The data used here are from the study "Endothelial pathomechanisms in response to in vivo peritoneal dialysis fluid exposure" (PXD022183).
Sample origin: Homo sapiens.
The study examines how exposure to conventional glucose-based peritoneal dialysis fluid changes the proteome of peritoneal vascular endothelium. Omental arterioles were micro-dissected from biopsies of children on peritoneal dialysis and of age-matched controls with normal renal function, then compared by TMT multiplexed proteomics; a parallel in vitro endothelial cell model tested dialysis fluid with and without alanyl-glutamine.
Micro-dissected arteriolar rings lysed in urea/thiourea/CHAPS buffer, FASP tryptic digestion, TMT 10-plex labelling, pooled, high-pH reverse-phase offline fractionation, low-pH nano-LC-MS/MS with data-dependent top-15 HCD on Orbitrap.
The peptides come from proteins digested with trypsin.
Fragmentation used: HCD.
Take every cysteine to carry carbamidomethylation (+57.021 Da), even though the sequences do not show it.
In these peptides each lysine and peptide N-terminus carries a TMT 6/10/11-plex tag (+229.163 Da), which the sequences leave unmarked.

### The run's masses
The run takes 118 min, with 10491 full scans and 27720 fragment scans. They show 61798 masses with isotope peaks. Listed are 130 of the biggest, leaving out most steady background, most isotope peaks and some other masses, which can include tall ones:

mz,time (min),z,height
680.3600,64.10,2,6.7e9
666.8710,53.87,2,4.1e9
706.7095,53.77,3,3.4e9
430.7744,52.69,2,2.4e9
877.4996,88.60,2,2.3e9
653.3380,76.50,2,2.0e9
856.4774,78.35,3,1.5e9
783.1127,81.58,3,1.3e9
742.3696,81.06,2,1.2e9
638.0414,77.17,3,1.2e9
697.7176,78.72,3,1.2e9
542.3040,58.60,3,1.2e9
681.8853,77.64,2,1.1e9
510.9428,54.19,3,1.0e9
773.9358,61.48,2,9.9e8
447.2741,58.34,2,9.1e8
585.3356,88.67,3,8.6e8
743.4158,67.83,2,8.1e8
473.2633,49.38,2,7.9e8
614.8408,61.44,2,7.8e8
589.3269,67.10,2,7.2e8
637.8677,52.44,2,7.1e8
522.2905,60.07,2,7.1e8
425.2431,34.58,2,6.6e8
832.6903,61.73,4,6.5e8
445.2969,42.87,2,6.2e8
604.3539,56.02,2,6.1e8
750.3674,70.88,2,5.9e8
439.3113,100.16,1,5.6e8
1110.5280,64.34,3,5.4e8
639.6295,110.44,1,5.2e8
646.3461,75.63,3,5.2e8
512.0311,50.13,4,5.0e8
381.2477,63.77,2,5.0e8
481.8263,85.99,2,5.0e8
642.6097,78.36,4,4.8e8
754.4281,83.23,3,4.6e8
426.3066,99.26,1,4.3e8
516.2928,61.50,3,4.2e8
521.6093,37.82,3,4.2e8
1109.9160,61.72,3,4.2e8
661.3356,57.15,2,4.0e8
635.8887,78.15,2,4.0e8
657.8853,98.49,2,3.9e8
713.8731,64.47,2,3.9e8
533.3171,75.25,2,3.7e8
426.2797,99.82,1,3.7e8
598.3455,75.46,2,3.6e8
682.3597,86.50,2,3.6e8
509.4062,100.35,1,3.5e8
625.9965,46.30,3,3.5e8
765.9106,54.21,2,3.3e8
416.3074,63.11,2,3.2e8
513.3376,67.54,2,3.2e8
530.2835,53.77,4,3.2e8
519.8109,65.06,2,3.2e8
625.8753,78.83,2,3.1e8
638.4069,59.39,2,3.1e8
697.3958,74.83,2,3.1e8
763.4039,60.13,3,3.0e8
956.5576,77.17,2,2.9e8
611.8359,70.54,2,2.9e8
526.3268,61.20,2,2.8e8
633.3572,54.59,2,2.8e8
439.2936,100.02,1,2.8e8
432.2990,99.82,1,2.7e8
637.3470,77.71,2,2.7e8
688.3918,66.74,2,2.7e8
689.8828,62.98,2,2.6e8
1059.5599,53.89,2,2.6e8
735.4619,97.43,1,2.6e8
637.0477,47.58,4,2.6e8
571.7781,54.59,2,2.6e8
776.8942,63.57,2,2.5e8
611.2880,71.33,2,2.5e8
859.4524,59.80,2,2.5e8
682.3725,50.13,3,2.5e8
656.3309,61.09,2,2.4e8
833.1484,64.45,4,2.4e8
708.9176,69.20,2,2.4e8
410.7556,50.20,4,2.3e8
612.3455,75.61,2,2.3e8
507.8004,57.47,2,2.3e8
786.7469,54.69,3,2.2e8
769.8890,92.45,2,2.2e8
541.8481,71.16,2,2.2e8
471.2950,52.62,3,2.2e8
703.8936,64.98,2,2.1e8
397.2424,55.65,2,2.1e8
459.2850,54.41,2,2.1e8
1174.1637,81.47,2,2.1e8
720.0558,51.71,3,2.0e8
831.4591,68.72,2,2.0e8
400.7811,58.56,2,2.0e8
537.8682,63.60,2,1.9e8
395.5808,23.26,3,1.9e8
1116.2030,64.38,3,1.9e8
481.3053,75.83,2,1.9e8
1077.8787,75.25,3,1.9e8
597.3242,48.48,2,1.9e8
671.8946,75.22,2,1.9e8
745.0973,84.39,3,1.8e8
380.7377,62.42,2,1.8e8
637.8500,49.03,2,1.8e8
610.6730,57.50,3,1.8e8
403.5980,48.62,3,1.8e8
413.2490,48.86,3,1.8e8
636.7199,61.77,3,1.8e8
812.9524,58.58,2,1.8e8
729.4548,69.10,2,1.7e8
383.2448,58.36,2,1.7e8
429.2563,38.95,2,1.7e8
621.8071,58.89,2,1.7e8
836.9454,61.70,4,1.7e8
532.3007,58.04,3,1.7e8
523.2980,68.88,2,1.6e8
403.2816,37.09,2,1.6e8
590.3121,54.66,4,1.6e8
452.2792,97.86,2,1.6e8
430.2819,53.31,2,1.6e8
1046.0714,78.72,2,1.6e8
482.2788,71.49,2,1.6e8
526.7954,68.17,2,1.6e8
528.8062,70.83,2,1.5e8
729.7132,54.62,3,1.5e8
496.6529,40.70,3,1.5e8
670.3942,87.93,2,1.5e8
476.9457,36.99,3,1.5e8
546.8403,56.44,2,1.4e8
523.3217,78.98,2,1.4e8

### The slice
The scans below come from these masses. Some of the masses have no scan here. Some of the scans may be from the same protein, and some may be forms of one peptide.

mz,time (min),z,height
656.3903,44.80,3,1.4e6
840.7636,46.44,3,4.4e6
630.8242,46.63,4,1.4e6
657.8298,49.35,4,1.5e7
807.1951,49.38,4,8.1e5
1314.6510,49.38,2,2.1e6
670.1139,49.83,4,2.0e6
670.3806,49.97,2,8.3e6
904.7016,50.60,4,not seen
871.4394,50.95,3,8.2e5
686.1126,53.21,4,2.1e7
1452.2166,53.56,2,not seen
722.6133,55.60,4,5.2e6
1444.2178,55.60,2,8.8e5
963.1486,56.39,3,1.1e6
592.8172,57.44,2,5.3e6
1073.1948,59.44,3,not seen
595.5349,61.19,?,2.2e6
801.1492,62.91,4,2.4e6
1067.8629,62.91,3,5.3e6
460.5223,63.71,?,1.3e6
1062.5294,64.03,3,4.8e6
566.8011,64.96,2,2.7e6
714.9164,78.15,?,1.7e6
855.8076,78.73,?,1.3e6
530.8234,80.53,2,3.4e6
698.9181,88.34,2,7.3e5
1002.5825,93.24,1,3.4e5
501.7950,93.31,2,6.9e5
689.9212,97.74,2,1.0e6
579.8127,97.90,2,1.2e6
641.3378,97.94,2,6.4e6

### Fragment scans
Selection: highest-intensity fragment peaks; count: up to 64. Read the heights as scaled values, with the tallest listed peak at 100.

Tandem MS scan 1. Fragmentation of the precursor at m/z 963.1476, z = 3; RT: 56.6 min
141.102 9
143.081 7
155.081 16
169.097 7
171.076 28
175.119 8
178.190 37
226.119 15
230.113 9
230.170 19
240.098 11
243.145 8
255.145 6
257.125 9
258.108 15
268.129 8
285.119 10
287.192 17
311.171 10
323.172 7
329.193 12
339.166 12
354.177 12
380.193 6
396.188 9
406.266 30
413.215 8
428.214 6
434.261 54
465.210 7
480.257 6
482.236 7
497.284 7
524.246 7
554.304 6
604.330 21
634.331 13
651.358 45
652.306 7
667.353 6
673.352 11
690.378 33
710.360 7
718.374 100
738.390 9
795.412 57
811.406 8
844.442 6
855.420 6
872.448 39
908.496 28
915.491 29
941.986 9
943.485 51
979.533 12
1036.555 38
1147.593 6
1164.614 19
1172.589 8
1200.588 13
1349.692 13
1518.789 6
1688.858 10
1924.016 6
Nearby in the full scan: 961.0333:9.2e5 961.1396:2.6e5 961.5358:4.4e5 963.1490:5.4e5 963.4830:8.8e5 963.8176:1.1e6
First choice: GFP(ox)GNPGAP(ox)GSP(ox)GPAGQQGAIGSPGPAGPR
Est. probability: 0.70
Other contenders: none close
Peak identities: b_5 718.374; y_9 795.412; b_2 434.261; b_8 943.485; y_7 651.358; b_7 872.448; y_12 1036.555; a_5 690.378; a_2 406.266; a_8 915.491; y_10 908.496; int. P(ox)G 171.076; b_4 604.330; y_13 1164.614; intact tag 230.170; b_1 287.192; int. PG 155.081; int. P(ox)GS 258.108; int. PGA 226.119; y_7-17 634.331; y_15 1349.692; b_11 1200.588; y_3 329.193; int. PAGQ 354.177; y_11 979.533; int. PGAP(ox) 339.166; int. P(ox)GS-18 240.098; int. P(ox)GN 285.119; y_8 738.390; int. QQ 257.125; int. PGAP(ox)G 396.188; int. PA-28 141.102; int. P(ox)GP 268.129; a_11 1172.589; y_1 175.119; int. PA 169.097; int. P(ox)GPAGQ 524.246; int. PGPA 323.172; y_5 497.284; int. P(ox)G-28 143.081; int. PAGQQ 482.236; y_2-17 255.145; int. PGPAG 380.193; y_13-17 1147.593; b_7-17 855.420; y_6 554.304; y_5-17 480.257

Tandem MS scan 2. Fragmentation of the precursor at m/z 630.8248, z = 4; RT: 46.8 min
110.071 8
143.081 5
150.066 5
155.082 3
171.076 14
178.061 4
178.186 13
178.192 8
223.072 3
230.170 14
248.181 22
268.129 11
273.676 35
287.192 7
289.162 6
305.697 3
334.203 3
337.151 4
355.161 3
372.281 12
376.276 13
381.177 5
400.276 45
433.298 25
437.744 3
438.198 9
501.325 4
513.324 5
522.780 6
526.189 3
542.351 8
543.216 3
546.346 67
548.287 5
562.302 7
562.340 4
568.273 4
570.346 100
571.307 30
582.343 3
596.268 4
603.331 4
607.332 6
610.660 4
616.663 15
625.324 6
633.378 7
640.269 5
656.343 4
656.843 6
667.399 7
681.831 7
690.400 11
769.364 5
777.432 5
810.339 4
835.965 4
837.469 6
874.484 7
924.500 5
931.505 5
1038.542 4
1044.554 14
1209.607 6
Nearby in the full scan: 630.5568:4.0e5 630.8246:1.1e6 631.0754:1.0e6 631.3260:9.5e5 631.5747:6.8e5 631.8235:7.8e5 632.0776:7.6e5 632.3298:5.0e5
First choice: GLP(ox)GPP(ox)GSNGNP(ox)GPP(ox)GPSGSP(ox)GK
Est. probability: 0.75
Other contenders: none close
Peak identities: b_4 570.346; y_3 546.346; b_2 400.276; y_3^2 273.676; y_10^2 571.307; y_2 433.298; intact tag 230.170; y_9 1044.554; int. P(ox)G 171.076; y_1 376.276; a_2 372.281; y_5 690.400; int. P(ox)GP 268.129; int. P(ox)GPP(ox)G 438.198; a_4 542.351; y_10-18^2 562.302; y_7 874.484; b_1 287.192; y_4 633.378; b_5 667.399; b_11 1209.607; b_7 837.469; y_12^2 iso1 656.843; y_9^2 522.780; y_8 931.505; y_6 777.432; int. P(ox)G-28 143.081; b_3 513.324; int. P(ox)GPP(ox) 381.177; b_8 924.500; y_12^2 656.343; b_9 1038.542; y_7^2 437.744; int. GP 155.082; int. P(ox)GSNGN 543.216; int. PP(ox)GS 355.161

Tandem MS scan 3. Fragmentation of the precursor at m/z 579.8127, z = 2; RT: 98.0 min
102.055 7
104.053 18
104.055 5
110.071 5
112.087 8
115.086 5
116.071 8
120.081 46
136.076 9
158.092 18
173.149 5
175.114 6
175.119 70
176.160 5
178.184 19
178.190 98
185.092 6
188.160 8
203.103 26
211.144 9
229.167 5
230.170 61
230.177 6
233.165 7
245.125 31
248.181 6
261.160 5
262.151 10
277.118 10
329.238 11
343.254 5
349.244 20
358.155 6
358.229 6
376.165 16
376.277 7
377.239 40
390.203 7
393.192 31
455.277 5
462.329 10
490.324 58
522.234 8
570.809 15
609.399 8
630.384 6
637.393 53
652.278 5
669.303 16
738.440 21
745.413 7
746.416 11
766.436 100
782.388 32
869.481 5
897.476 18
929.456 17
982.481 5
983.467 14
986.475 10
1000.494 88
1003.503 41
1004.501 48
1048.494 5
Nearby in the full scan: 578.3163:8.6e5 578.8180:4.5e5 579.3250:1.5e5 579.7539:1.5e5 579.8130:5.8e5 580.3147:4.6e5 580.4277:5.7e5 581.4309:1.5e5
First choice: FLFEMSR
Est. probability: 0.99
Other contenders: none close
Peak identities: b_4 766.436; y_1 175.119; intact tag 230.170; b_2 490.324; b_3 637.393; Imm-F 120.081; b_1 377.239; y_6 782.388; y_3 393.192; y_2-17 245.125; a_4 738.440; a_1 349.244; y_1-17 158.092; b_5 897.476; Imm-M 104.053; y_3-17 376.165; y_5 669.303; prec-18^2 570.809; int. FE 277.118; a_2 462.329; y_2 262.151; y_4 522.234; a_3 609.399; Imm-R-17 112.087; int. LF-28 233.165; Imm-E 102.055; int. LFE 390.203; y_5-17 652.278; int. LF 261.160; a_5 869.481

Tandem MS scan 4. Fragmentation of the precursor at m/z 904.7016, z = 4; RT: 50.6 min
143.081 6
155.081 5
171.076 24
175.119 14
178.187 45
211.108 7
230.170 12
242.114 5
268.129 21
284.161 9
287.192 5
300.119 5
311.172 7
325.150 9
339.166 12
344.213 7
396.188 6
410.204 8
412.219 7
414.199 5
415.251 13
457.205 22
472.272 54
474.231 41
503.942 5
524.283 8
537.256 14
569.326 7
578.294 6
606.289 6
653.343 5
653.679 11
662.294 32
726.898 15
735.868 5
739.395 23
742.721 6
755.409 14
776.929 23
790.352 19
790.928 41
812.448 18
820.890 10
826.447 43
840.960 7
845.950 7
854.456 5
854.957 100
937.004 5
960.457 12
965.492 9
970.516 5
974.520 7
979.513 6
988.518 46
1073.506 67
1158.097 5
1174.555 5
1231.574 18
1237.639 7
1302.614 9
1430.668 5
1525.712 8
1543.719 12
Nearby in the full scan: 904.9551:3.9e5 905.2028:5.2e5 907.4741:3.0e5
First choice: GGAGPP(ox)GP(ox)EGGKGAAGPP(ox)GPP(ox)GAAGTP(ox)GLQGMP(ox)GER
Est. probability: 0.70
Other contenders: none close
Peak identities: b_16^2 854.957; y_10 1073.506; b_4 472.272; b_19^2 988.518; b_15^2 826.447; b_14^2 790.928; y_4 474.231; y_6 662.294; int. P(ox)G 171.076; b_7 739.395; y_4-17 457.205; int. GPP(ox) 268.129; y_7 790.352; y_12 1231.574; b_12^2 726.898; y_10^2 537.256; b_13^2 755.409; y_1 175.119; b_3 415.251; y_16 1543.719; int. AGPP(ox) 339.166; y_9 960.457; intact tag 230.170; y_17^2 820.890; int. P(ox)GL 284.161; int. GPP(ox)G 325.150; y_13 1302.614; int. PP(ox)GAA 410.204; y_16-18 1525.712; b_16-18^2 845.950; b_5 569.326; int. PP(ox) 211.108; int. P(ox)GLQ 412.219; b_2 344.213; b_19-18^2 979.513; int. AA 143.081; y_11 1174.555; b_1 287.192; int. GP(ox)E 300.119; y_15 1430.668; int. P(ox)GA 242.114; int. GP 155.081

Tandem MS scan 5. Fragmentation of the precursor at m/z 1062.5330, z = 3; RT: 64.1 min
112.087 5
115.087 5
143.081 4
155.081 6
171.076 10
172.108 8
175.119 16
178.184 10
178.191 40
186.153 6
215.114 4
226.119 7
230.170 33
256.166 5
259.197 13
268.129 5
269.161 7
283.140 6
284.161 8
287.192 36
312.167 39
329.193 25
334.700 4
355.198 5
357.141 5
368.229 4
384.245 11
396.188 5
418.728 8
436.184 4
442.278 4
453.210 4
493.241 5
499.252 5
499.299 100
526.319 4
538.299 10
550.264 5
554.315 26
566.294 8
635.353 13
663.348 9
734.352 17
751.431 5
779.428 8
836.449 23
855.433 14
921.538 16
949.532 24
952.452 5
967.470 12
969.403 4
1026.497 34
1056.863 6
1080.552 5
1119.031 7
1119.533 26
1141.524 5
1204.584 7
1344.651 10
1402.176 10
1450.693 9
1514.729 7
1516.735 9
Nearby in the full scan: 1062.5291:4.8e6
First choice: GPP(ox)GPQGLP(ox)GLAGTAGEP(ox)GRDGNPGSDGLPGR
Est. probability: 0.40
Other contenders: none close
Peak identities: y_5 499.299; y_3-17 312.167; b_1 287.192; y_11 1026.497; intact tag 230.170; b_4 554.315; y_3 329.193; b_8 949.532; b_7 836.449; y_15^2 734.352; a_8 921.538; y_1 175.119; y_9 855.433; a_1 259.197; b_2 384.245; int. P(ox)G 171.076; int. GLP(ox) 284.161; b_6 779.428; int. P(ox)GPQGL 566.294; y_24^2 1119.031; int. PQ 226.119; int. GP 155.081; int. GPQ 283.140; prec-17^3 1056.863; a_6 751.431; y_12 1141.524; int. PP(ox)G 268.129; int. PP(ox)GPQG 550.264; b_21^2 1080.552; int. PP(ox)GPQ 493.241; y_10-17 952.452; int. P(ox)GLA 355.198; Imm-R-17 112.087; int. P(ox)GPQ 396.188; int. GEP(ox)G 357.141; y_2-17 215.114; y_4 442.278; a_4 526.319; int. P(ox)GPQG 453.210; int. P(ox)G-28 143.081

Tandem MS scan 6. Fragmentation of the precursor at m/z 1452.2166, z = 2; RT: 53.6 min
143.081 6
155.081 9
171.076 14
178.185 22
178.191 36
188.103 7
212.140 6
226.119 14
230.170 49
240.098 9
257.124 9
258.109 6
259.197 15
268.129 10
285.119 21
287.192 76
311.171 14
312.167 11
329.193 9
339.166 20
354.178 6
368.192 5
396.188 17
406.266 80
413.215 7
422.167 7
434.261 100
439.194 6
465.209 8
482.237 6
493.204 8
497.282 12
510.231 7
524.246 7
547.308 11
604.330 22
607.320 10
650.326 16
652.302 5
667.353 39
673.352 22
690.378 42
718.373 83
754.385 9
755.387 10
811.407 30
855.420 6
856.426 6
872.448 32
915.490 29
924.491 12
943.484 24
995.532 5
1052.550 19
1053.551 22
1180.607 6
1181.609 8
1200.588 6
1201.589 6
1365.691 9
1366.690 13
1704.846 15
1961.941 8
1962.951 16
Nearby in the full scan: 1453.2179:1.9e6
First choice: GFP(ox)GNPGAP(ox)GSP(ox)GPAGQQGAIGSP(ox)GPAGPR
Est. probability: 0.70
Other contenders: none close
Peak identities: b_2 434.261; b_5 718.373; a_2 406.266; b_1 287.192; intact tag 230.170; a_5 690.378; y_7 667.353; b_7 872.448; y_9 811.407; a_8 915.490; b_8 943.484; y_12 iso1 1053.551; b_4 604.330; int. P(ox)GN 285.119; int. PGAP(ox) 339.166; y_12 1052.550; int. PGAP(ox)G 396.188; y_7-17 650.326; b_20-18 iso1 1962.951; a_1 259.197; int. P(ox)G 171.076; int. PGA 226.119; y_15 iso1 1366.690; y_5 497.282; y_10 924.491; y_3-17 312.167; b_3 547.308; int. P(ox)GP 268.129; y_8 754.385; y_15 1365.691; int. PG 155.081; int. P(ox)GS-18 240.098; int. QQ 257.124; y_3 329.193; b_20-18 1961.941; y_13 iso1 1181.609; int. P(ox)GPAGQ 524.246; int. P(ox)GNPGA 510.231; int. P(ox)GS 258.109; int. PAGQ 354.178; b_7-17 iso1 856.426; int. PAGQQ 482.237; b_7-17 855.420; y_13 1180.607; int. P(ox)GNPG 439.194; b_11 iso1 1201.589; int. P(ox)G-28 143.081; b_11 1200.588; y_11 995.532

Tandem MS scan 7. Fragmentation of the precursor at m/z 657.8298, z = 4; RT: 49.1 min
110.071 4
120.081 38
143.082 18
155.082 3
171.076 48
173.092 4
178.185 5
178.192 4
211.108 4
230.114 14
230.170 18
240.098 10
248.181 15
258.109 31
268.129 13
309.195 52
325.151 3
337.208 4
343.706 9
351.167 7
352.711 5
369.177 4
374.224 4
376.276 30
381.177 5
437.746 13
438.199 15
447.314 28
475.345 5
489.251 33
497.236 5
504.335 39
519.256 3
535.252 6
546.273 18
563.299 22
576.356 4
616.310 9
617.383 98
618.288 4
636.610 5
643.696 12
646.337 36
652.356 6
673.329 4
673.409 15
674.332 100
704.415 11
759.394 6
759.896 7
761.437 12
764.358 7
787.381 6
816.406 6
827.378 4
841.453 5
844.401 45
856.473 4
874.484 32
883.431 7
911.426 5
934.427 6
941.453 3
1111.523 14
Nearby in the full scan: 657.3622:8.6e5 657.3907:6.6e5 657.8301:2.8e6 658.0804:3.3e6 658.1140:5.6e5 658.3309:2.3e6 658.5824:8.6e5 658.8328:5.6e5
First choice: GSDGQP(ox)GPP(ox)GPP(ox)GTAGFP(ox)GSP(ox)GAK
Est. probability: 0.70
Other contenders: none close
Peak identities: b_5 674.332; y_4 617.383; y_4^2 309.195; int. P(ox)G 171.076; b_7 844.401; y_3 504.335; Imm-F 120.081; a_5 646.337; b_3 489.251; y_7 874.484; int. P(ox)GS 258.109; y_1 376.276; y_2 447.314; intact tag 230.170; int. P(ox)G-28 143.082; b_4 546.273; int. P(ox)GPP(ox)G 438.199; b_10 1111.523; int. GTA 230.114; int. P(ox)GP 268.129; y_7^2 437.746; y_6 761.437; y_5 704.415; int. P(ox)GS-18 240.098; y_5-18^2 343.706; y_14^2 iso1 759.896; y_14^2 759.394; b_6 787.381; a_7 816.406; int. P(ox)GPP(ox)GP 535.252; y_5^2 352.711; int. PP(ox)GTAG 497.236; int. P(ox)GPP(ox) 381.177; int. PP(ox)GT 369.177; b_7-17 827.378; b_2 374.224; y_7-18 856.473; int. PP(ox) 211.108; int. TA 173.092; int. GPP(ox)G 325.151; b_8 941.453; int. GP 155.082

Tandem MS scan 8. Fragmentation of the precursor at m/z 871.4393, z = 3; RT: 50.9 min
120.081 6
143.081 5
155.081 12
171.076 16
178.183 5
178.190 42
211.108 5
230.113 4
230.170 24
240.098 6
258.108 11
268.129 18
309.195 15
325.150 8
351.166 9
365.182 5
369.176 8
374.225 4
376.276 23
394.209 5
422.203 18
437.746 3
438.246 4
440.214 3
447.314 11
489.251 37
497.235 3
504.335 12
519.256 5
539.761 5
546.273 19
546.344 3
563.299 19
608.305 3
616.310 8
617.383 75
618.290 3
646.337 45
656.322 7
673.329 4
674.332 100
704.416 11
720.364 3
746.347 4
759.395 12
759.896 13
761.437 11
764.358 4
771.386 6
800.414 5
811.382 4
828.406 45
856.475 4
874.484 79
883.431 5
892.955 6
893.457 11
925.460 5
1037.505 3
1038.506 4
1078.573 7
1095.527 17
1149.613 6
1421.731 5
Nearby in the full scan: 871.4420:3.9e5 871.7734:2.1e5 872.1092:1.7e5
First choice: GSDGQPGPP(ox)GPP(ox)GTAGFP(ox)GSP(ox)GAK
Est. probability: 0.70
Other contenders: GSDGQPGPP(ox)GP(ox)PGTAGFP(ox)GSP(ox)GAK 0.05
Peak identities, assuming the first: b_5 674.332; y_7 874.484; y_4 617.383; a_5 646.337; b_7 828.406; b_3 489.251; intact tag 230.170; y_1 376.276; b_4 546.273; int. GPP(ox) 268.129; int. PGPP(ox)G 422.203; b_10 1095.527; int. P(ox)G 171.076; y_4^2 309.195; y_14^2 iso1 759.896; int. PG 155.081; y_14^2 759.395; y_3 504.335; y_2 447.314; int. P(ox)GS 258.108; y_5 704.416; y_6 761.437; y_17^2 iso1 893.457; int. PP(ox)GT 369.176; int. GPP(ox)G 325.150; b_5-18 656.322; y_9 1078.573; y_17^2 892.955; b_6 771.386; Imm-F 120.081; int. P(ox)GS-18 240.098; y_10 1149.613; int. PGPP(ox) 365.182; a_7 800.414; int. P(ox)G-28 143.081; int. PGPP(ox)GP 519.256; int. PP(ox) 211.108; b_8 925.460; b_9 1038.506; int. GTA 230.113; b_2 374.225; y_7-18 856.475; b_7-17 811.382; y_7^2 437.746; int. PP(ox)GTAG 497.235; int. PP(ox)GTA 440.214

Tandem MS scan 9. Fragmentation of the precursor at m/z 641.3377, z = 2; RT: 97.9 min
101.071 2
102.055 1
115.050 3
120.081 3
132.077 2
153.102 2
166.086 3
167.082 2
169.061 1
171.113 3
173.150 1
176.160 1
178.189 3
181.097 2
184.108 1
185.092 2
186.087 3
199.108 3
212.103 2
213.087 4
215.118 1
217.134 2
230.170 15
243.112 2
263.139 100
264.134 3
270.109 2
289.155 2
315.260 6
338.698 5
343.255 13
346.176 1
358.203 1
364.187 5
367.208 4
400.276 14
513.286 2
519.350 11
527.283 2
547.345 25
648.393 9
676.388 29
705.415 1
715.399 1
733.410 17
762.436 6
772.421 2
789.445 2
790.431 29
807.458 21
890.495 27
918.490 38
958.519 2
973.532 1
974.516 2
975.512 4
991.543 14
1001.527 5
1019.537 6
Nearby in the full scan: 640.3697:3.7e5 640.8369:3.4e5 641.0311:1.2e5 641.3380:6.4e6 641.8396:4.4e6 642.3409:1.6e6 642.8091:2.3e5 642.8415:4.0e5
First choice: LGFEGGQTPF
Est. probability: 0.99
Other contenders: none close
Peak identities: y_2 263.139; b_7 918.490; b_4 676.388; b_6 790.431; a_7 890.495; b_3 547.345; b_5 733.410; intact tag 230.170; b_2 400.276; a_8 991.543; b_1 343.255; a_3 519.350; a_4 648.393; a_1 315.260; b_8 1019.537; a_6 762.436; b_8-18 1001.527; y_3 364.187; Imm-F 120.081; int. TP-28 171.113; y_1 166.086; int. TP 199.108; int. GG 115.050; int. GQ 186.087; int. GGQ 243.112; int. TP-18 181.097; Imm-Q 101.071; b_6-18 772.421; b_5-18 715.399; a_5 705.415; Imm-E 102.055; y_3-18 346.176

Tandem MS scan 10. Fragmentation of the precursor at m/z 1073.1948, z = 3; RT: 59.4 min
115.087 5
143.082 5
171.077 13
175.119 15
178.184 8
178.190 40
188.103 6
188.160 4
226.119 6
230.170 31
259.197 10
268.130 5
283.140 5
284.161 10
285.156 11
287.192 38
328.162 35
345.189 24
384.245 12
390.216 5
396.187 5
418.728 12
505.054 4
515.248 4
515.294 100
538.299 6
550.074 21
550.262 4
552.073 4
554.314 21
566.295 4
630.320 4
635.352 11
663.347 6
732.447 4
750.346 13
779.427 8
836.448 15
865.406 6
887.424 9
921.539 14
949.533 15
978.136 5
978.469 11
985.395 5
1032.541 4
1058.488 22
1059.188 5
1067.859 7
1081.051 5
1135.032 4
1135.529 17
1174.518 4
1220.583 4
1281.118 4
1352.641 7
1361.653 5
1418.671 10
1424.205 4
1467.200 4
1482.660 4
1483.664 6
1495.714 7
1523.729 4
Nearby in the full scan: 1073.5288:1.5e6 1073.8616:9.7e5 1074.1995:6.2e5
First choice: GPP(ox)GPQGLP(ox)GLAGTAGEP(ox)GRDGNP(ox)GSDGLP(ox)GR
Est. probability: 0.40
Other contenders: none close
Peak identities: y_5 515.294; b_1 287.192; y_3-17 328.162; intact tag 230.170; y_3 345.189; y_11 1058.488; b_4 554.314; y_1 175.119; b_8 949.533; b_7 836.448; a_8 921.539; int. P(ox)G 171.077; y_15^2 750.346; b_2 384.245; a_1 259.197; int. GLP(ox) 284.161; y_9 887.424; b_6 779.427; y_29-17^2 1352.641; y_15-17 iso1 1483.664; int. PQ 226.119; int. P(ox)G-28 143.082; int. P(ox)GPQ 396.187; int. PP(ox)G 268.130; int. GPQ 283.140; int. PP(ox)GPQG 550.262; int. P(ox)GPQGL 566.295; y_15-17 1482.660; y_24^2 1135.032; y_6 630.320

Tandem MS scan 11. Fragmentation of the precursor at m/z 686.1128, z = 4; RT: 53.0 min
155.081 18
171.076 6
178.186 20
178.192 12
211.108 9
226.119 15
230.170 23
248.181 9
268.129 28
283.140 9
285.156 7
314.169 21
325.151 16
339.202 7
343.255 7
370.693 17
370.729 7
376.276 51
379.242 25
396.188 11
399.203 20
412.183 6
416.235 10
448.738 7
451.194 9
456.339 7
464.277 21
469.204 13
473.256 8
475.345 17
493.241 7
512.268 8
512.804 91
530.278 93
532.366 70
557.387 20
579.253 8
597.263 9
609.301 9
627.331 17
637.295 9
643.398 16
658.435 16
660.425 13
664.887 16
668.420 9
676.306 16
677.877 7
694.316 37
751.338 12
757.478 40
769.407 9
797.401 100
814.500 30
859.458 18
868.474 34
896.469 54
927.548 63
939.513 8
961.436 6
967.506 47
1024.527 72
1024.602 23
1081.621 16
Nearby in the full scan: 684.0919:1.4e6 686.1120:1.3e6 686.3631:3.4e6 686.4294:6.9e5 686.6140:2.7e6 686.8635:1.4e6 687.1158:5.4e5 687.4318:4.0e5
First choice: GEGGPP(ox)GVAGPP(ox)GGSGPAGPP(ox)GPQGVK
Est. probability: 0.65
Other contenders: none close
Peak identities: b_7 797.401; b_4 530.278; y_8^2 512.804; b_10 1024.527; y_3 532.366; y_7 927.548; b_8 896.469; y_1 376.276; b_9 967.506; y_5 757.478; a_8 868.474; y_6 814.500; int. GPP(ox) 268.129; y_5^2 379.242; y_8 1024.602; intact tag 230.170; y_7^2 464.277; y_17^2 859.458; int. GP 155.081; y_2 475.345; b_5 627.331; y_9 1081.621; y_4-17 643.398; int. GGPP(ox) 325.151; int. PQ 226.119; y_4 660.425; int. PP(ox)GGSG 469.204; int. P(ox)GPQ 396.188; b_2 416.235; a_7 769.407; int. GPQ 283.140; int. PP(ox) 211.108; b_4-18 512.268; b_3 473.256; a_9 939.513; int. PP(ox)GPQ 493.241; int. QGV 285.156; y_5-17^2 370.729; int. P(ox)G 171.076; int. PP(ox)GGS 412.183

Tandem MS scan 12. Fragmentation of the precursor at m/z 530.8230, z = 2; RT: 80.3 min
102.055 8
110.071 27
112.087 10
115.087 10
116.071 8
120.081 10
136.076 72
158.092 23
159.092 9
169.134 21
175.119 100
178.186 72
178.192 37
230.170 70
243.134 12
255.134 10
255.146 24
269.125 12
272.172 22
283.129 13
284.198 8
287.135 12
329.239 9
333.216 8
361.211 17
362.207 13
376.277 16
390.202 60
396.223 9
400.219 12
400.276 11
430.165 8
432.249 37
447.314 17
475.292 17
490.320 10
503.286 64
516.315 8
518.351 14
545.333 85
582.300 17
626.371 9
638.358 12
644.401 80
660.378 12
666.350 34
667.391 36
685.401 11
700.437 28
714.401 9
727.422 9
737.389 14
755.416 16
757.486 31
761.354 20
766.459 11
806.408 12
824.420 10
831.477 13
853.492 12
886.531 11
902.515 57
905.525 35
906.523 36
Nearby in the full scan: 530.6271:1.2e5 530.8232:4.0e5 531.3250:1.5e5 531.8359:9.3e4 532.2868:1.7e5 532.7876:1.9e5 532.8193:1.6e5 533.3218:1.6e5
First choice: MALVLER
Est. probability: 0.99
Other contenders: none close
Peak identities: y_1 175.119; b_3 545.333; b_4 644.401; intact tag 230.170; b_2 432.249; b_5 757.486; y_6 700.437; y_1-17 158.092; b_1 361.211; y_2-17 287.135; y_3-17 400.219; b_6 886.531; Imm-R-17 112.087; a_1 333.216; Imm-E 102.055; int. ALV 284.198; y_4 516.315

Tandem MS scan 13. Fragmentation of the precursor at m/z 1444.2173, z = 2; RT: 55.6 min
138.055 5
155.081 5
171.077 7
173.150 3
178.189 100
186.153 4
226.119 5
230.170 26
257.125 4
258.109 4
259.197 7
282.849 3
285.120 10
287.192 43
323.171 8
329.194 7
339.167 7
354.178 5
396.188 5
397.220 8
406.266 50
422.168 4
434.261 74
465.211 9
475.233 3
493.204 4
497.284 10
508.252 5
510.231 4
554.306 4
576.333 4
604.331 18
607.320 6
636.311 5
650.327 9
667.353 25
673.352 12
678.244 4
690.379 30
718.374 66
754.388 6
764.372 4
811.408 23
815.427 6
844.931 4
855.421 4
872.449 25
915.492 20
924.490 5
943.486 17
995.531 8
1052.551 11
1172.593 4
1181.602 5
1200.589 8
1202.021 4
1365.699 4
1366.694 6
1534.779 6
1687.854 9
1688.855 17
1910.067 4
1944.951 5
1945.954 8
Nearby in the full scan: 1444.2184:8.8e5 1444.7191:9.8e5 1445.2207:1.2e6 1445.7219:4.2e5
First choice: GFP(ox)GNPGAP(ox)GSPGPAGQQGAIGSP(ox)GPAGPR
Est. probability: 0.75
Other contenders: none close
Peak identities: b_2 434.261; b_5 718.374; a_2 406.266; b_1 287.192; a_5 690.379; intact tag 230.170; y_7 667.353; b_7 872.449; y_9 811.408; a_8 915.492; b_4 604.331; b_8 943.486; y_19 iso1 1688.855; y_12 1052.551; int. P(ox)GN 285.120; y_5 497.284; y_19 1687.854; y_7-17 650.327; int. PGPA 323.171; y_11 995.531; b_20-18 1945.954; b_11 1200.589; int. PGAP(ox) 339.167; int. P(ox)G 171.077; y_3 329.194; a_1 259.197; y_15 iso1 1366.694; b_6 815.427; y_8 754.388; y_10 924.490; y_22 1944.951; int. PGA 226.119; int. PGAP(ox)G 396.188; int. PAGQ 354.178; int. PG 155.081; int. PGPAGQ 508.252; a_11 1172.593; int. QQ 257.125; y_15 1365.699; int. P(ox)GNPGA 510.231; int. P(ox)GS 258.109; b_7-17 855.421; a_4 576.333; y_6 554.306

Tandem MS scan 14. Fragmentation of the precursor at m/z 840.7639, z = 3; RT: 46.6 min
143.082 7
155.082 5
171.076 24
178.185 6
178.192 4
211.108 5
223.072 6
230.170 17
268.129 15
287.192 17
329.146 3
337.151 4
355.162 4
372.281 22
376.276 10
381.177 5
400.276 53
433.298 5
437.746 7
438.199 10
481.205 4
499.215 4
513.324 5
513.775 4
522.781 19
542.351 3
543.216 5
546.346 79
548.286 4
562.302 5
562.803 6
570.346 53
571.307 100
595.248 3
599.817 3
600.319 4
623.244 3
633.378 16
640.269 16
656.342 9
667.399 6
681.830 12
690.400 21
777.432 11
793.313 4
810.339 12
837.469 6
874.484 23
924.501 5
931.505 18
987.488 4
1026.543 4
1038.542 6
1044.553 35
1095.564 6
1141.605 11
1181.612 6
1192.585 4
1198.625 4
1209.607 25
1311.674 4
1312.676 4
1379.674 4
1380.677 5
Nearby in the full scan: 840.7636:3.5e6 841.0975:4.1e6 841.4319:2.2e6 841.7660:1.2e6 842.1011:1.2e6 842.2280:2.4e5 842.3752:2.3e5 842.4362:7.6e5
First choice: GLP(ox)GPP(ox)GSNGNP(ox)GPP(ox)GPSGSP(ox)GK
Est. probability: 0.75
Other contenders: none close
Peak identities: y_10^2 571.307; y_3 546.346; b_4 570.346; b_2 400.276; y_9 1044.553; b_11 1209.607; int. P(ox)G 171.076; y_7 874.484; a_2 372.281; y_5 690.400; y_9^2 522.781; y_8 931.505; intact tag 230.170; b_1 287.192; y_4 633.378; int. P(ox)GP 268.129; y_10 1141.605; y_6 777.432; int. P(ox)GPP(ox)G 438.199; y_1 376.276; y_12^2 656.342; int. P(ox)G-28 143.082; y_7^2 437.746; b_5 667.399; b_9 1038.542; y_10-18^2 iso1 562.803; b_7 837.469; y_11-17 1181.612; b_10 1095.564; b_8 924.501; int. GP 155.082; y_2 433.298; y_10-18^2 562.302; int. P(ox)GPP(ox) 381.177; int. PP(ox) 211.108; b_3 513.324; int. P(ox)GSNGN 543.216; b_13 iso1 1380.677; y_9-18^2 513.775; int. PP(ox)GS 355.162; y_11 1198.625; b_13 1379.674; y_12 iso1 1312.676; b_11-17 1192.585; y_9-18 1026.543; y_11^2 iso1 600.319; int. P(ox)GPSGS 499.215; y_12 1311.674; int. PSGS 329.146; a_4 542.351; y_11^2 599.817

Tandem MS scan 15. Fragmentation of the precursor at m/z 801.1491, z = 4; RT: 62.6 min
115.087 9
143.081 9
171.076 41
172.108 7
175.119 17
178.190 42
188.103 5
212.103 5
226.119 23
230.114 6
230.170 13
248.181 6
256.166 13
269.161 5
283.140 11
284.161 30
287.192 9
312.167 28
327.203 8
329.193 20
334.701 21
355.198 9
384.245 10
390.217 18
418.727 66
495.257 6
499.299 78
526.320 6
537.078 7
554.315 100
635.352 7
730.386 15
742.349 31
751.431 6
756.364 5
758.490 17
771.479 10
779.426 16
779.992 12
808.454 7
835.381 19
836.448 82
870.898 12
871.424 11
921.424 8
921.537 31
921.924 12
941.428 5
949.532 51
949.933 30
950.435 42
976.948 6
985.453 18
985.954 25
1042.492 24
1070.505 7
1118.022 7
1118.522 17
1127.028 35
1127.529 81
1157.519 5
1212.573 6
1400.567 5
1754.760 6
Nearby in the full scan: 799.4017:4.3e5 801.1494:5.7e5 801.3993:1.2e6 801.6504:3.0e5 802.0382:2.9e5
First choice: GPP(ox)GPQGLP(ox)GLAGTAGEP(ox)GRDGNP(ox)GSDGLPGR
Est. probability: 0.75
Other contenders: none close
Peak identities: b_4 554.315; b_7 836.448; y_24^2 iso1 1127.529; y_5 499.299; b_8 949.532; y_20^2 iso1 950.435; int. P(ox)G 171.076; y_24^2 1127.028; y_15^2 742.349; a_8 921.537; int. GLP(ox) 284.161; y_20^2 949.933; y_3-17 312.167; y_11 1042.492; int. PQ 226.119; y_3 329.193; y_17^2 835.381; y_24-17^2 1118.522; y_1 175.119; b_6 779.426; intact tag 230.170; y_18^2 870.898; y_19^2 iso1 921.924; y_9 871.424; int. GPQ 283.140; b_2 384.245; b_1 287.192; int. P(ox)G-28 143.081; int. P(ox)GLA 355.198; y_19^2 921.424; y_23^2 1070.505; y_24-18^2 1118.022; a_7 808.454; y_21-17^2 976.948; int. AGT 230.114; a_4 526.320; a_6 751.431; y_20-17^2 941.428; y_12 1157.519; int. AGT-18 212.103

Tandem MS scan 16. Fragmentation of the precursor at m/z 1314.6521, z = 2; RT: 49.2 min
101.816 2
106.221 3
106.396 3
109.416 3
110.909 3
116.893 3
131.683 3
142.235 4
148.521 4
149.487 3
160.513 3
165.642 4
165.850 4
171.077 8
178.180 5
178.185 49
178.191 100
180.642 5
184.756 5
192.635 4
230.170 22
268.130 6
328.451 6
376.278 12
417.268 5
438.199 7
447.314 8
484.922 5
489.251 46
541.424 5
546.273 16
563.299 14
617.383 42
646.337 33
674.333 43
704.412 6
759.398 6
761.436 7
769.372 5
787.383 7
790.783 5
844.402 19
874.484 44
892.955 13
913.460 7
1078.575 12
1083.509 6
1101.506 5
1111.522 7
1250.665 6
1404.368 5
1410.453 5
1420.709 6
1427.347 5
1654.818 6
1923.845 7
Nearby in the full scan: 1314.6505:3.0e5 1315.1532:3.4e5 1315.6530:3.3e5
First choice: GSDGQP(ox)GPP(ox)GPP(ox)GTAGFP(ox)GSP(ox)GAK
Est. probability: 0.65
Other contenders: GSDGQP(ox)GP(ox)PGPP(ox)GTAGFP(ox)GSP(ox)GAK 0.05
Peak identities, assuming the first: b_3 489.251; y_7 874.484; b_5 674.333; y_4 617.383; a_5 646.337; intact tag 230.170; b_7 844.402; b_4 546.273; y_17^2 892.955; y_1 376.278; y_9 1078.575; int. P(ox)G 171.077; y_2 447.314; b_10 1111.522; int. P(ox)GPP(ox)G 438.199; y_6 761.436; b_6 787.383; int. P(ox)GP 268.130; y_11 1250.665; y_5 704.412; y_14^2 759.398; b_6-18 769.372

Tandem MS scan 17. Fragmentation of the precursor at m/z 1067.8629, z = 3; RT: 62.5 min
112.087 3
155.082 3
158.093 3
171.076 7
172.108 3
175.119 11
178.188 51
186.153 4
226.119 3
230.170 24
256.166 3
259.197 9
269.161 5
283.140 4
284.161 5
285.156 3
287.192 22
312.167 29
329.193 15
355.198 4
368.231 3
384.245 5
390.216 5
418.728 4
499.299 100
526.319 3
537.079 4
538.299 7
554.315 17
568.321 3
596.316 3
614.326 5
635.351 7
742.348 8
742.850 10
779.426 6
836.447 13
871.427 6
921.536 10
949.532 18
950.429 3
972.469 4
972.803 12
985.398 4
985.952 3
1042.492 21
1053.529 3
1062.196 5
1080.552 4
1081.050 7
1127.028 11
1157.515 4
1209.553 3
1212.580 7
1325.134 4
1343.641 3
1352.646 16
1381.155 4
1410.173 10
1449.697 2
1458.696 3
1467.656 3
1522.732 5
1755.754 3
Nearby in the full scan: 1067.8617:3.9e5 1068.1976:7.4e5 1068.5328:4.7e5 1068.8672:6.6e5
First choice: GPP(ox)GPQGLP(ox)GLAGTAGEP(ox)GRDGNP(ox)GSDGLPGR
Est. probability: 0.40
Other contenders: none close
Peak identities: y_5 499.299; y_3-17 312.167; intact tag 230.170; b_1 287.192; y_11 1042.492; b_8 949.532; b_4 554.315; y_3 329.193; b_7 836.447; y_31^3 iso1 972.803; y_24^2 1127.028; y_1 175.119; y_15^2 iso1 742.850; a_8 921.536; a_1 259.197; y_15^2 742.348; int. P(ox)G 171.076; b_21^2 iso1 1081.050; y_9 871.427; b_6 779.426; int. GLP(ox) 284.161; prec-17^3 1062.196; b_2 384.245; y_6 614.326; y_31^3 972.469; b_21^2 1080.552; int. P(ox)GLA 355.198; y_12 1157.515; int. GPQ 283.140; int. PQ 226.119; y_1-17 158.093; int. GP 155.082; b_27-17^2 1343.641; y_6-18 596.316; Imm-R-17 112.087; a_4 526.319; y_31-17^2 1449.697

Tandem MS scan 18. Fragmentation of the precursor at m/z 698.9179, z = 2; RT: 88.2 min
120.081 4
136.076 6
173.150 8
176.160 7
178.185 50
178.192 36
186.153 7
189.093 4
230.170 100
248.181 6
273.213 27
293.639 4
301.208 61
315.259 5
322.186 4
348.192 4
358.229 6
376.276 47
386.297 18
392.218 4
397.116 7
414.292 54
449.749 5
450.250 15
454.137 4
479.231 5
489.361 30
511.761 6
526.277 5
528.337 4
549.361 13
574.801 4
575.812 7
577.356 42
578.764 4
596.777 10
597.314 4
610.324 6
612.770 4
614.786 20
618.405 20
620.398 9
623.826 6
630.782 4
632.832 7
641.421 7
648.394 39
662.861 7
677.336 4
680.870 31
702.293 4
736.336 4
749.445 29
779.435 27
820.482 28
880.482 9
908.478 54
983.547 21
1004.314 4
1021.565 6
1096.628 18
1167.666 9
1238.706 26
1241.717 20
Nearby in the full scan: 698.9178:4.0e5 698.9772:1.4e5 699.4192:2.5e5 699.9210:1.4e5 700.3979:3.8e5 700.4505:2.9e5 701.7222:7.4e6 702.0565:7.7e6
First choice: ALYAMEIK
Est. probability: 0.99
Other contenders: none close
Peak identities: intact tag 230.170; b_1 301.208; b_6 908.478; b_2 414.292; y_1 376.276; b_3 577.356; b_4 648.394; y_2 489.361; y_4 749.445; y_5 820.482; b_5 779.435; a_1 273.213; y_6 983.547; y_3 618.405; y_7 1096.628; a_2 386.297; a_3 549.361; a_4 620.398; a_6 880.482; b_7 1021.565; Imm-Y 136.076; int. LYAM 479.231; int. LYA 348.192

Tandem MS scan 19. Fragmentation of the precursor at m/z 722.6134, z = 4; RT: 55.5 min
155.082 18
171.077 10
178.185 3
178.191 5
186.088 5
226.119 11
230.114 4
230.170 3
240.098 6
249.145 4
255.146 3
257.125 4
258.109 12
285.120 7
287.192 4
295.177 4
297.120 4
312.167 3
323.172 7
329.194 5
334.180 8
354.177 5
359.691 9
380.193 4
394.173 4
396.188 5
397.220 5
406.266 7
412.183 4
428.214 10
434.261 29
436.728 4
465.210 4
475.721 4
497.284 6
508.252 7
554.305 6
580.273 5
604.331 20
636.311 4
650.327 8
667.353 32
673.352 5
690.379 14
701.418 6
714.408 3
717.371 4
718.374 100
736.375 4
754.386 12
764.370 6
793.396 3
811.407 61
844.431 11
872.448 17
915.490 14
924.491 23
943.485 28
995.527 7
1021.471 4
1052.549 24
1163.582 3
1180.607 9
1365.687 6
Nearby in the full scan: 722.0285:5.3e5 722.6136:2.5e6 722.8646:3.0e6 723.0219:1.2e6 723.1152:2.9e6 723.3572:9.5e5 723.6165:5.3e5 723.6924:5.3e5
First choice: GFP(ox)GNPGAP(ox)GSPGPAGQQGAIGSP(ox)GPAGPR
Est. probability: 0.65
Other contenders: GFP(ox)GNPGAPGSP(ox)GPAGQQGAIGSP(ox)GPAGPR 0.10
Peak identities, assuming the first: b_5 718.374; y_9 811.407; y_7 667.353; b_2 434.261; b_8 943.485; y_12 1052.549; y_10 924.491; b_4 604.331; int. PG 155.082; b_7 872.448; a_8 915.490; a_5 690.379; y_8 754.386; int. P(ox)GS 258.109; int. PGA 226.119; y_19^2 844.431; int. P(ox)G 171.077; y_13 1180.607; y_7-17 650.327; y_7^2 334.180; y_11 995.527; int. PGPAGQ 508.252; int. P(ox)GN 285.120; a_2 406.266; int. PGPA 323.172; int. P(ox)GS-18 240.098; y_6 554.305; y_15 1365.687; y_5 497.284; int. GQ 186.088; y_3 329.194; int. PAGQ 354.177; int. PGAP(ox)G 396.188; y_5^2 249.145; int. P(ox)GSPG 412.183; int. PGPAG 380.193; int. QQ 257.125; b_1 287.192; y_8-18 736.375; y_9-18 793.396; y_2-17 255.146; y_13-17 1163.582; intact tag 230.170; y_3-17 312.167

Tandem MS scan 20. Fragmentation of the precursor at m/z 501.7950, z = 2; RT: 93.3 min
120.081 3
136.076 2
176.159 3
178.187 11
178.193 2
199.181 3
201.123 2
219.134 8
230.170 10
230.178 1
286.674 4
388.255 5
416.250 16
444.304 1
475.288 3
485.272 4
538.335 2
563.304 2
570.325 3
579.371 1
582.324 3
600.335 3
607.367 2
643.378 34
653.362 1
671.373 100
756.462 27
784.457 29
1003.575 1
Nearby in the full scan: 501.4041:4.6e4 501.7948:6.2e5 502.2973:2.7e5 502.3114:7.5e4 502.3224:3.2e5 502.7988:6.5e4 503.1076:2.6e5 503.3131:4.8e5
First choice: WSPAIIS
Est. probability: 0.95
Other contenders: none close
Peak identities: b_4 671.373; a_4 643.378; b_5 784.457; a_5 756.462; b_1 416.250; intact tag 230.170; y_2 219.134; a_1 388.255; b_2-18 485.272; b_3 600.335; b_3-18 582.324; a_2 475.288; y_2-18 201.123; b_4-18 653.362

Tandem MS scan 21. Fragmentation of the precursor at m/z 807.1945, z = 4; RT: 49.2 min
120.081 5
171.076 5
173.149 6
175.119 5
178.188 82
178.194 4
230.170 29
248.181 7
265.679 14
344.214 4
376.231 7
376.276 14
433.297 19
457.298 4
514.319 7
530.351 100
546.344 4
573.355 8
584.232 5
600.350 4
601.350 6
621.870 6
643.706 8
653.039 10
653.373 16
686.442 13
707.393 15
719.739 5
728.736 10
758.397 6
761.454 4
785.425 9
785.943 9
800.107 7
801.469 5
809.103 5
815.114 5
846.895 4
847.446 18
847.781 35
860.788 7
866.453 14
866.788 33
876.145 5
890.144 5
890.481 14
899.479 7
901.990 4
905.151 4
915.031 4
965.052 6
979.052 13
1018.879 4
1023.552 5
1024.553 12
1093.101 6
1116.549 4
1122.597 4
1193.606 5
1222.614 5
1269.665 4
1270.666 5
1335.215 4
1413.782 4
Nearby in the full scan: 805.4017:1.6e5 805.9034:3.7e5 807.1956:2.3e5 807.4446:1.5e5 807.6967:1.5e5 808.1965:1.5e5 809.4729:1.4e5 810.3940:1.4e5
First choice: GGLGSP(ox)GP(ox)KGDKGEP(ox)GGP(ox)GADGVPGK
Est. probability: 0.70
Other contenders: none close
Peak identities: y_3 530.351; b_21^3 iso1 847.781; b_22^3 iso1 866.788; intact tag 230.170; y_2 433.297; b_21^3 847.446; b_14^3 iso1 653.373; b_11^2 707.393; y_3^2 265.679; y_1 376.276; b_22^3 866.453; y_5 686.442; b_14^2 979.052; b_14^3 653.039; b_17^3 728.736; b_19^3 785.425; a_5 573.355; b_23^3 899.479; b_4 514.319; b_5 601.350; y_6 801.469; b_21^2 1270.666; int. P(ox)G 171.076; b_20^3 809.103; y_12 1269.665; b_2 344.214; b_3 457.298; b_11 1413.782

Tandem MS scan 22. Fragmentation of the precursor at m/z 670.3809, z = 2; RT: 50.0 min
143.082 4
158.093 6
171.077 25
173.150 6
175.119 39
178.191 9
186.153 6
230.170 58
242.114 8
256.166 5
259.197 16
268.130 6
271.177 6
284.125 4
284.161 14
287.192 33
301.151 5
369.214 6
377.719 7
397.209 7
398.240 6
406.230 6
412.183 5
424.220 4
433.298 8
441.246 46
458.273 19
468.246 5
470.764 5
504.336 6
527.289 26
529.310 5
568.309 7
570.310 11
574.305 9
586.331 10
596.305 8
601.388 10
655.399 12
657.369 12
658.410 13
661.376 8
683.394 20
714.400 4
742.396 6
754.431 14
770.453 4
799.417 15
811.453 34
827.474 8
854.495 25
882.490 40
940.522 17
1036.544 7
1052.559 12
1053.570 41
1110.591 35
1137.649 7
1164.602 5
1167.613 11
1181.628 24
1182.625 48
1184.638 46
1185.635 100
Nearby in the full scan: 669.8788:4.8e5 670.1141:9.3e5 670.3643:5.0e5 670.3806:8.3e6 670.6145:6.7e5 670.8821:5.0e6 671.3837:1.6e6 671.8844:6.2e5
First choice: GP(ox)P(ox)GLAGAP(ox)GLR
Est. probability: 0.75
Other contenders: none close
Peak identities: intact tag 230.170; y_4-17 441.246; y_11 1053.570; b_8 882.490; y_1 175.119; b_7 811.453; b_1 287.192; y_11^2 527.289; int. P(ox)G 171.077; a_8 854.495; b_5 683.394; y_4 458.273; y_10 940.522; a_1 259.197; b_6 754.431; int. P(ox)GL 284.161; y_7 657.369; a_5 655.399; b_10 1052.559; b_4 570.310; y_6 586.331; int. GAP(ox) 242.114; prec-18^2 661.376; y_9 827.474; y_11-17 1036.544; int. P(ox)P(ox)GL 397.209; y_1-17 158.093; y_2-17 271.177; y_10^2 470.764; int. P(ox)P(ox)GLA 468.246; y_5 529.310; y_8 770.453; int. P(ox)P(ox)G 284.125; int. P(ox)G-28 143.082

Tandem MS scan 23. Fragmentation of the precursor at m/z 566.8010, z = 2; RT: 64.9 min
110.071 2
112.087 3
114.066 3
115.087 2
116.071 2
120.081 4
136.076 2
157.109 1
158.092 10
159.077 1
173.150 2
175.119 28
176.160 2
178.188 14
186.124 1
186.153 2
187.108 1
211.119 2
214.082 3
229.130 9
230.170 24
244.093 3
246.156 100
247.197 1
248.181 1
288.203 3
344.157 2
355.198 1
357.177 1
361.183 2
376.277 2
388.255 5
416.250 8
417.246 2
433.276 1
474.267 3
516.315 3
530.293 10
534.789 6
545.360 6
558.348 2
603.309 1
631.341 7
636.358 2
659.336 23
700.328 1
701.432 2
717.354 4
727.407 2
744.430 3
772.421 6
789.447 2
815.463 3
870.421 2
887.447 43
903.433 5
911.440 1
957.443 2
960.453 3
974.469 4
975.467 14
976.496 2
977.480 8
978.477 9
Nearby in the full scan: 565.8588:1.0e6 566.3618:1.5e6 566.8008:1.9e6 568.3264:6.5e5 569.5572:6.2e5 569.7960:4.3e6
First choice: WNELDAR
Est. probability: 0.99
Other contenders: none close
Peak identities: y_2 246.156; b_5 887.447; y_1 175.119; intact tag 230.170; b_3 659.336; b_2 530.293; y_1-17 158.092; y_2-17 229.130; b_1 416.250; a_3 631.341; b_4 772.421; a_1 388.255; y_6 717.354; y_4 474.267; Imm-R-17 112.087; int. NE 244.093; a_4 744.430; y_3-17 344.157; y_3 361.183; b_5-17 870.421; y_6-17 700.328; int. NEL 357.177; y_1-18 157.109; y_5 603.309

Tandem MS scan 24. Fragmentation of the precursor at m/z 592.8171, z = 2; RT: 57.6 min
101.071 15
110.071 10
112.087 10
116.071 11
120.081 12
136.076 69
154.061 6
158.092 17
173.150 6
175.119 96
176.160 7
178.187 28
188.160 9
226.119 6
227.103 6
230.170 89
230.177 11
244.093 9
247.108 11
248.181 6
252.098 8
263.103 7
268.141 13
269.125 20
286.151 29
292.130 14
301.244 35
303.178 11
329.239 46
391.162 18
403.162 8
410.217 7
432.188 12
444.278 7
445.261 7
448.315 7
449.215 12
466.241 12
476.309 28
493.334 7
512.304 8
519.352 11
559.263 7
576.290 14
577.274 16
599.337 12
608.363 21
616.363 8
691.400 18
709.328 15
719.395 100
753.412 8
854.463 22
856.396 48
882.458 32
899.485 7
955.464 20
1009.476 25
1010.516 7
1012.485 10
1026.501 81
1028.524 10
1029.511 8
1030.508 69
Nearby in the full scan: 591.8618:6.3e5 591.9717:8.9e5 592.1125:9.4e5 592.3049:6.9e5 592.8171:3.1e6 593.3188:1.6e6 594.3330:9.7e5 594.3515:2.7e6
First choice: VFDQYQR
Est. probability: 0.95
Other contenders: none close
Peak identities: b_4 719.395; y_1 175.119; intact tag 230.170; Imm-Y 136.076; y_6 856.396; b_1 329.239; a_1 301.244; b_5 882.458; y_2-17 286.151; b_2 476.309; a_5 854.463; a_4 691.400; int. FDQ 391.162; y_1-17 158.092; y_4-17 577.274; y_5 709.328; Imm-Q 101.071; int. QY 292.130; y_4-18 576.290; y_3-17 449.215; Imm-F 120.081; y_3 466.241; y_2 303.178; Imm-R-17 112.087; int. DQ 244.093; b_6 1010.516; int. FD 263.103; a_2 448.315

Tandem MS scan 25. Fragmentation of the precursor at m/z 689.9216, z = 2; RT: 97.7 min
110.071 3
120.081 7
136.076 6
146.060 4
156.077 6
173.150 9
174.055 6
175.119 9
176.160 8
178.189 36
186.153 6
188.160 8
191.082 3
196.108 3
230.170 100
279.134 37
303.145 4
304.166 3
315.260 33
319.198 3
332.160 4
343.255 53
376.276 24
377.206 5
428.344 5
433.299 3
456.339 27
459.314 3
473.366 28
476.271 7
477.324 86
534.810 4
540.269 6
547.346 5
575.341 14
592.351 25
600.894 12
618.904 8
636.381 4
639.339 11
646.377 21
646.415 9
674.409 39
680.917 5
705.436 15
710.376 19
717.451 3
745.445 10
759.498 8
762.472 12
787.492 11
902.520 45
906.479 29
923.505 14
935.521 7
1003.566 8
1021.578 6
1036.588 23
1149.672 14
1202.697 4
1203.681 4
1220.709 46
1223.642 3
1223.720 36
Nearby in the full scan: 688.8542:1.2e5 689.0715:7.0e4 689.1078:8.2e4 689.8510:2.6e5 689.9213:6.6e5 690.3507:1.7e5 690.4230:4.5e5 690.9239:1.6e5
First choice: LLW(diox)IDTK
Est. probability: 0.90
Other contenders: none close
Peak identities: intact tag 230.170; y_2 477.324; b_1 343.255; b_5 902.520; b_3 674.409; a_1 315.260; y_5-17 906.479; b_2 456.339; y_3 592.351; y_1 376.276; y_6 1036.588; y_4 705.436; y_5 923.505; b_4 787.492; a_3 646.415; a_4 759.498; b_6 1003.566; prec-18^2 680.917; a_2 428.344; int. LW(diox) 332.160; y_2-18 459.314; int. LW(diox)-28 304.166

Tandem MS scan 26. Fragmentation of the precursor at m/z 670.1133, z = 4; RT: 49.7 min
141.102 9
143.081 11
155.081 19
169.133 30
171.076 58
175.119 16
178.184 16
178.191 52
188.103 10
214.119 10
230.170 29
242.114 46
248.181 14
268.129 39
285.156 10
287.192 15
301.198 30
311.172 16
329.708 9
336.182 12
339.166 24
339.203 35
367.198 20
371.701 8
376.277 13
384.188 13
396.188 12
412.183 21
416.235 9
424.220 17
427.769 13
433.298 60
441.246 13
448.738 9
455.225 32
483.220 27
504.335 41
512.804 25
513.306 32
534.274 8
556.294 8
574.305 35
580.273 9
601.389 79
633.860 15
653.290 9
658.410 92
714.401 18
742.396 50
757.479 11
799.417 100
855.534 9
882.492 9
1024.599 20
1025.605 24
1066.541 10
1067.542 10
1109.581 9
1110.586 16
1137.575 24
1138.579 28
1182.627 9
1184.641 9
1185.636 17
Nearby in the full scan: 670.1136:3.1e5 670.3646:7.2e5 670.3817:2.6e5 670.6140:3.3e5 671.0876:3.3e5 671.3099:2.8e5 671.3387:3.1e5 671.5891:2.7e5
First choice: GENGSPGAPGAPGHPGPPGPVGPAGK isolated at M+3
Est. probability: 0.85
Other contenders: none close
Peak identities: y_5 658.410; y_4 601.389; y_2 433.298; int. GSP 242.114; y_3 504.335; y_4^2 301.198; intact tag 230.170; int. GPVG 311.172; b_1 287.192; y_1 376.277; y_7^2 427.769; y_6 757.479; b_2 416.235; y_5^2 329.708

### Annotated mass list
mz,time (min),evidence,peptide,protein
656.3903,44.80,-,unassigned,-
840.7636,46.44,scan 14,GLP(ox)GPP(ox)GSNGNP(ox)GPP(ox)GPSGSP(ox)GK (uncertain),"COL3A1, if the peptide is right"
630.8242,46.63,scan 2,GLP(ox)GPP(ox)GSNGNP(ox)GPP(ox)GPSGSP(ox)GK (uncertain),"COL3A1, if the peptide is right"
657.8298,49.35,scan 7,GSDGQP(ox)GPP(ox)GPP(ox)GTAGFP(ox)GSP(ox)GAK (uncertain),"COL3A1, if the peptide is right"
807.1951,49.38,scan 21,GGLGSP(ox)GP(ox)KGDKGEP(ox)GGP(ox)GADGVPGK (uncertain),"COL3A1, if the peptide is right"
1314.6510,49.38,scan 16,GSDGQP(ox)GPP(ox)GPP(ox)GTAGFP(ox)GSP(ox)GAK (uncertain),"COL3A1, if the peptide is right"
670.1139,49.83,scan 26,GENGSPGAPGAPGHPGPPGPVGPAGK isolated at M+3,COL3A1
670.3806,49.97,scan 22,GP(ox)P(ox)GLAGAP(ox)GLR (uncertain),"COL3A1, if the peptide is right"
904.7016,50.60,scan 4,GGAGPP(ox)GP(ox)EGGKGAAGPP(ox)GPP(ox)GAAGTP(ox)GLQGMP(ox)GER (uncertain),"COL3A1, if the peptide is right"
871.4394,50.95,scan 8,GSDGQPGPP(ox)GPP(ox)GTAGFP(ox)GSP(ox)GAK (uncertain),"COL3A1, if the peptide is right"
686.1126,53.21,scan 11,GEGGPP(ox)GVAGPP(ox)GGSGPAGPP(ox)GPQGVK (uncertain),"COL3A1, if the peptide is right"
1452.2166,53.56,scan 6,GFP(ox)GNPGAP(ox)GSP(ox)GPAGQQGAIGSP(ox)GPAGPR (uncertain),"COL3A1, if the peptide is right"
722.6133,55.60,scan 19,GFP(ox)GNPGAP(ox)GSPGPAGQQGAIGSP(ox)GPAGPR (uncertain),"COL3A1, if the peptide is right"
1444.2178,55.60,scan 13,GFP(ox)GNPGAP(ox)GSPGPAGQQGAIGSP(ox)GPAGPR (uncertain),"COL3A1, if the peptide is right"
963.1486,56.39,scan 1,GFP(ox)GNPGAP(ox)GSP(ox)GPAGQQGAIGSPGPAGPR (uncertain),"COL3A1, if the peptide is right"
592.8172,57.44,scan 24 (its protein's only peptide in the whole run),VFDQYQR,ANXA9 (rests on one peptide)
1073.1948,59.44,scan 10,GPP(ox)GPQGLP(ox)GLAGTAGEP(ox)GRDGNP(ox)GSDGLP(ox)GR (only a guess),"COL3A1, if the peptide is right"
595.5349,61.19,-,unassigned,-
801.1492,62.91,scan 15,GPP(ox)GPQGLP(ox)GLAGTAGEP(ox)GRDGNP(ox)GSDGLPGR (uncertain),"COL3A1, if the peptide is right"
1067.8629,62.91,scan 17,GPP(ox)GPQGLP(ox)GLAGTAGEP(ox)GRDGNP(ox)GSDGLPGR (only a guess),"COL3A1, if the peptide is right"
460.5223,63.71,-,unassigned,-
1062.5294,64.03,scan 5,GPP(ox)GPQGLP(ox)GLAGTAGEP(ox)GRDGNPGSDGLPGR (only a guess),"COL3A1, if the peptide is right"
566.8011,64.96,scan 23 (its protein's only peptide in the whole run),WNELDAR,EMILIN2 (rests on one peptide)
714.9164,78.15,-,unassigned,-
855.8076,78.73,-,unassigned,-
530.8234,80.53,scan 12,MALVLER,TKFC
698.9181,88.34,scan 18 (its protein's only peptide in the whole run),ALYAMEIK,PALMD (rests on one peptide)
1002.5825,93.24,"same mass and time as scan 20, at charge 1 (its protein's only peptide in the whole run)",WSPAIIS,CCNY (rests on one peptide)
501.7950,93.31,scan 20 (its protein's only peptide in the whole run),WSPAIIS,CCNY (rests on one peptide)
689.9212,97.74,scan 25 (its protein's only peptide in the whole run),LLW(diox)IDTK,LETM1 (rests on one peptide)
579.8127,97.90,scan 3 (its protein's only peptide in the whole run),FLFEMSR,DAAM1 (rests on one peptide)
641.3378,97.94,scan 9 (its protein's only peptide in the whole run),LGFEGGQTPF,MRPL15 (rests on one peptide)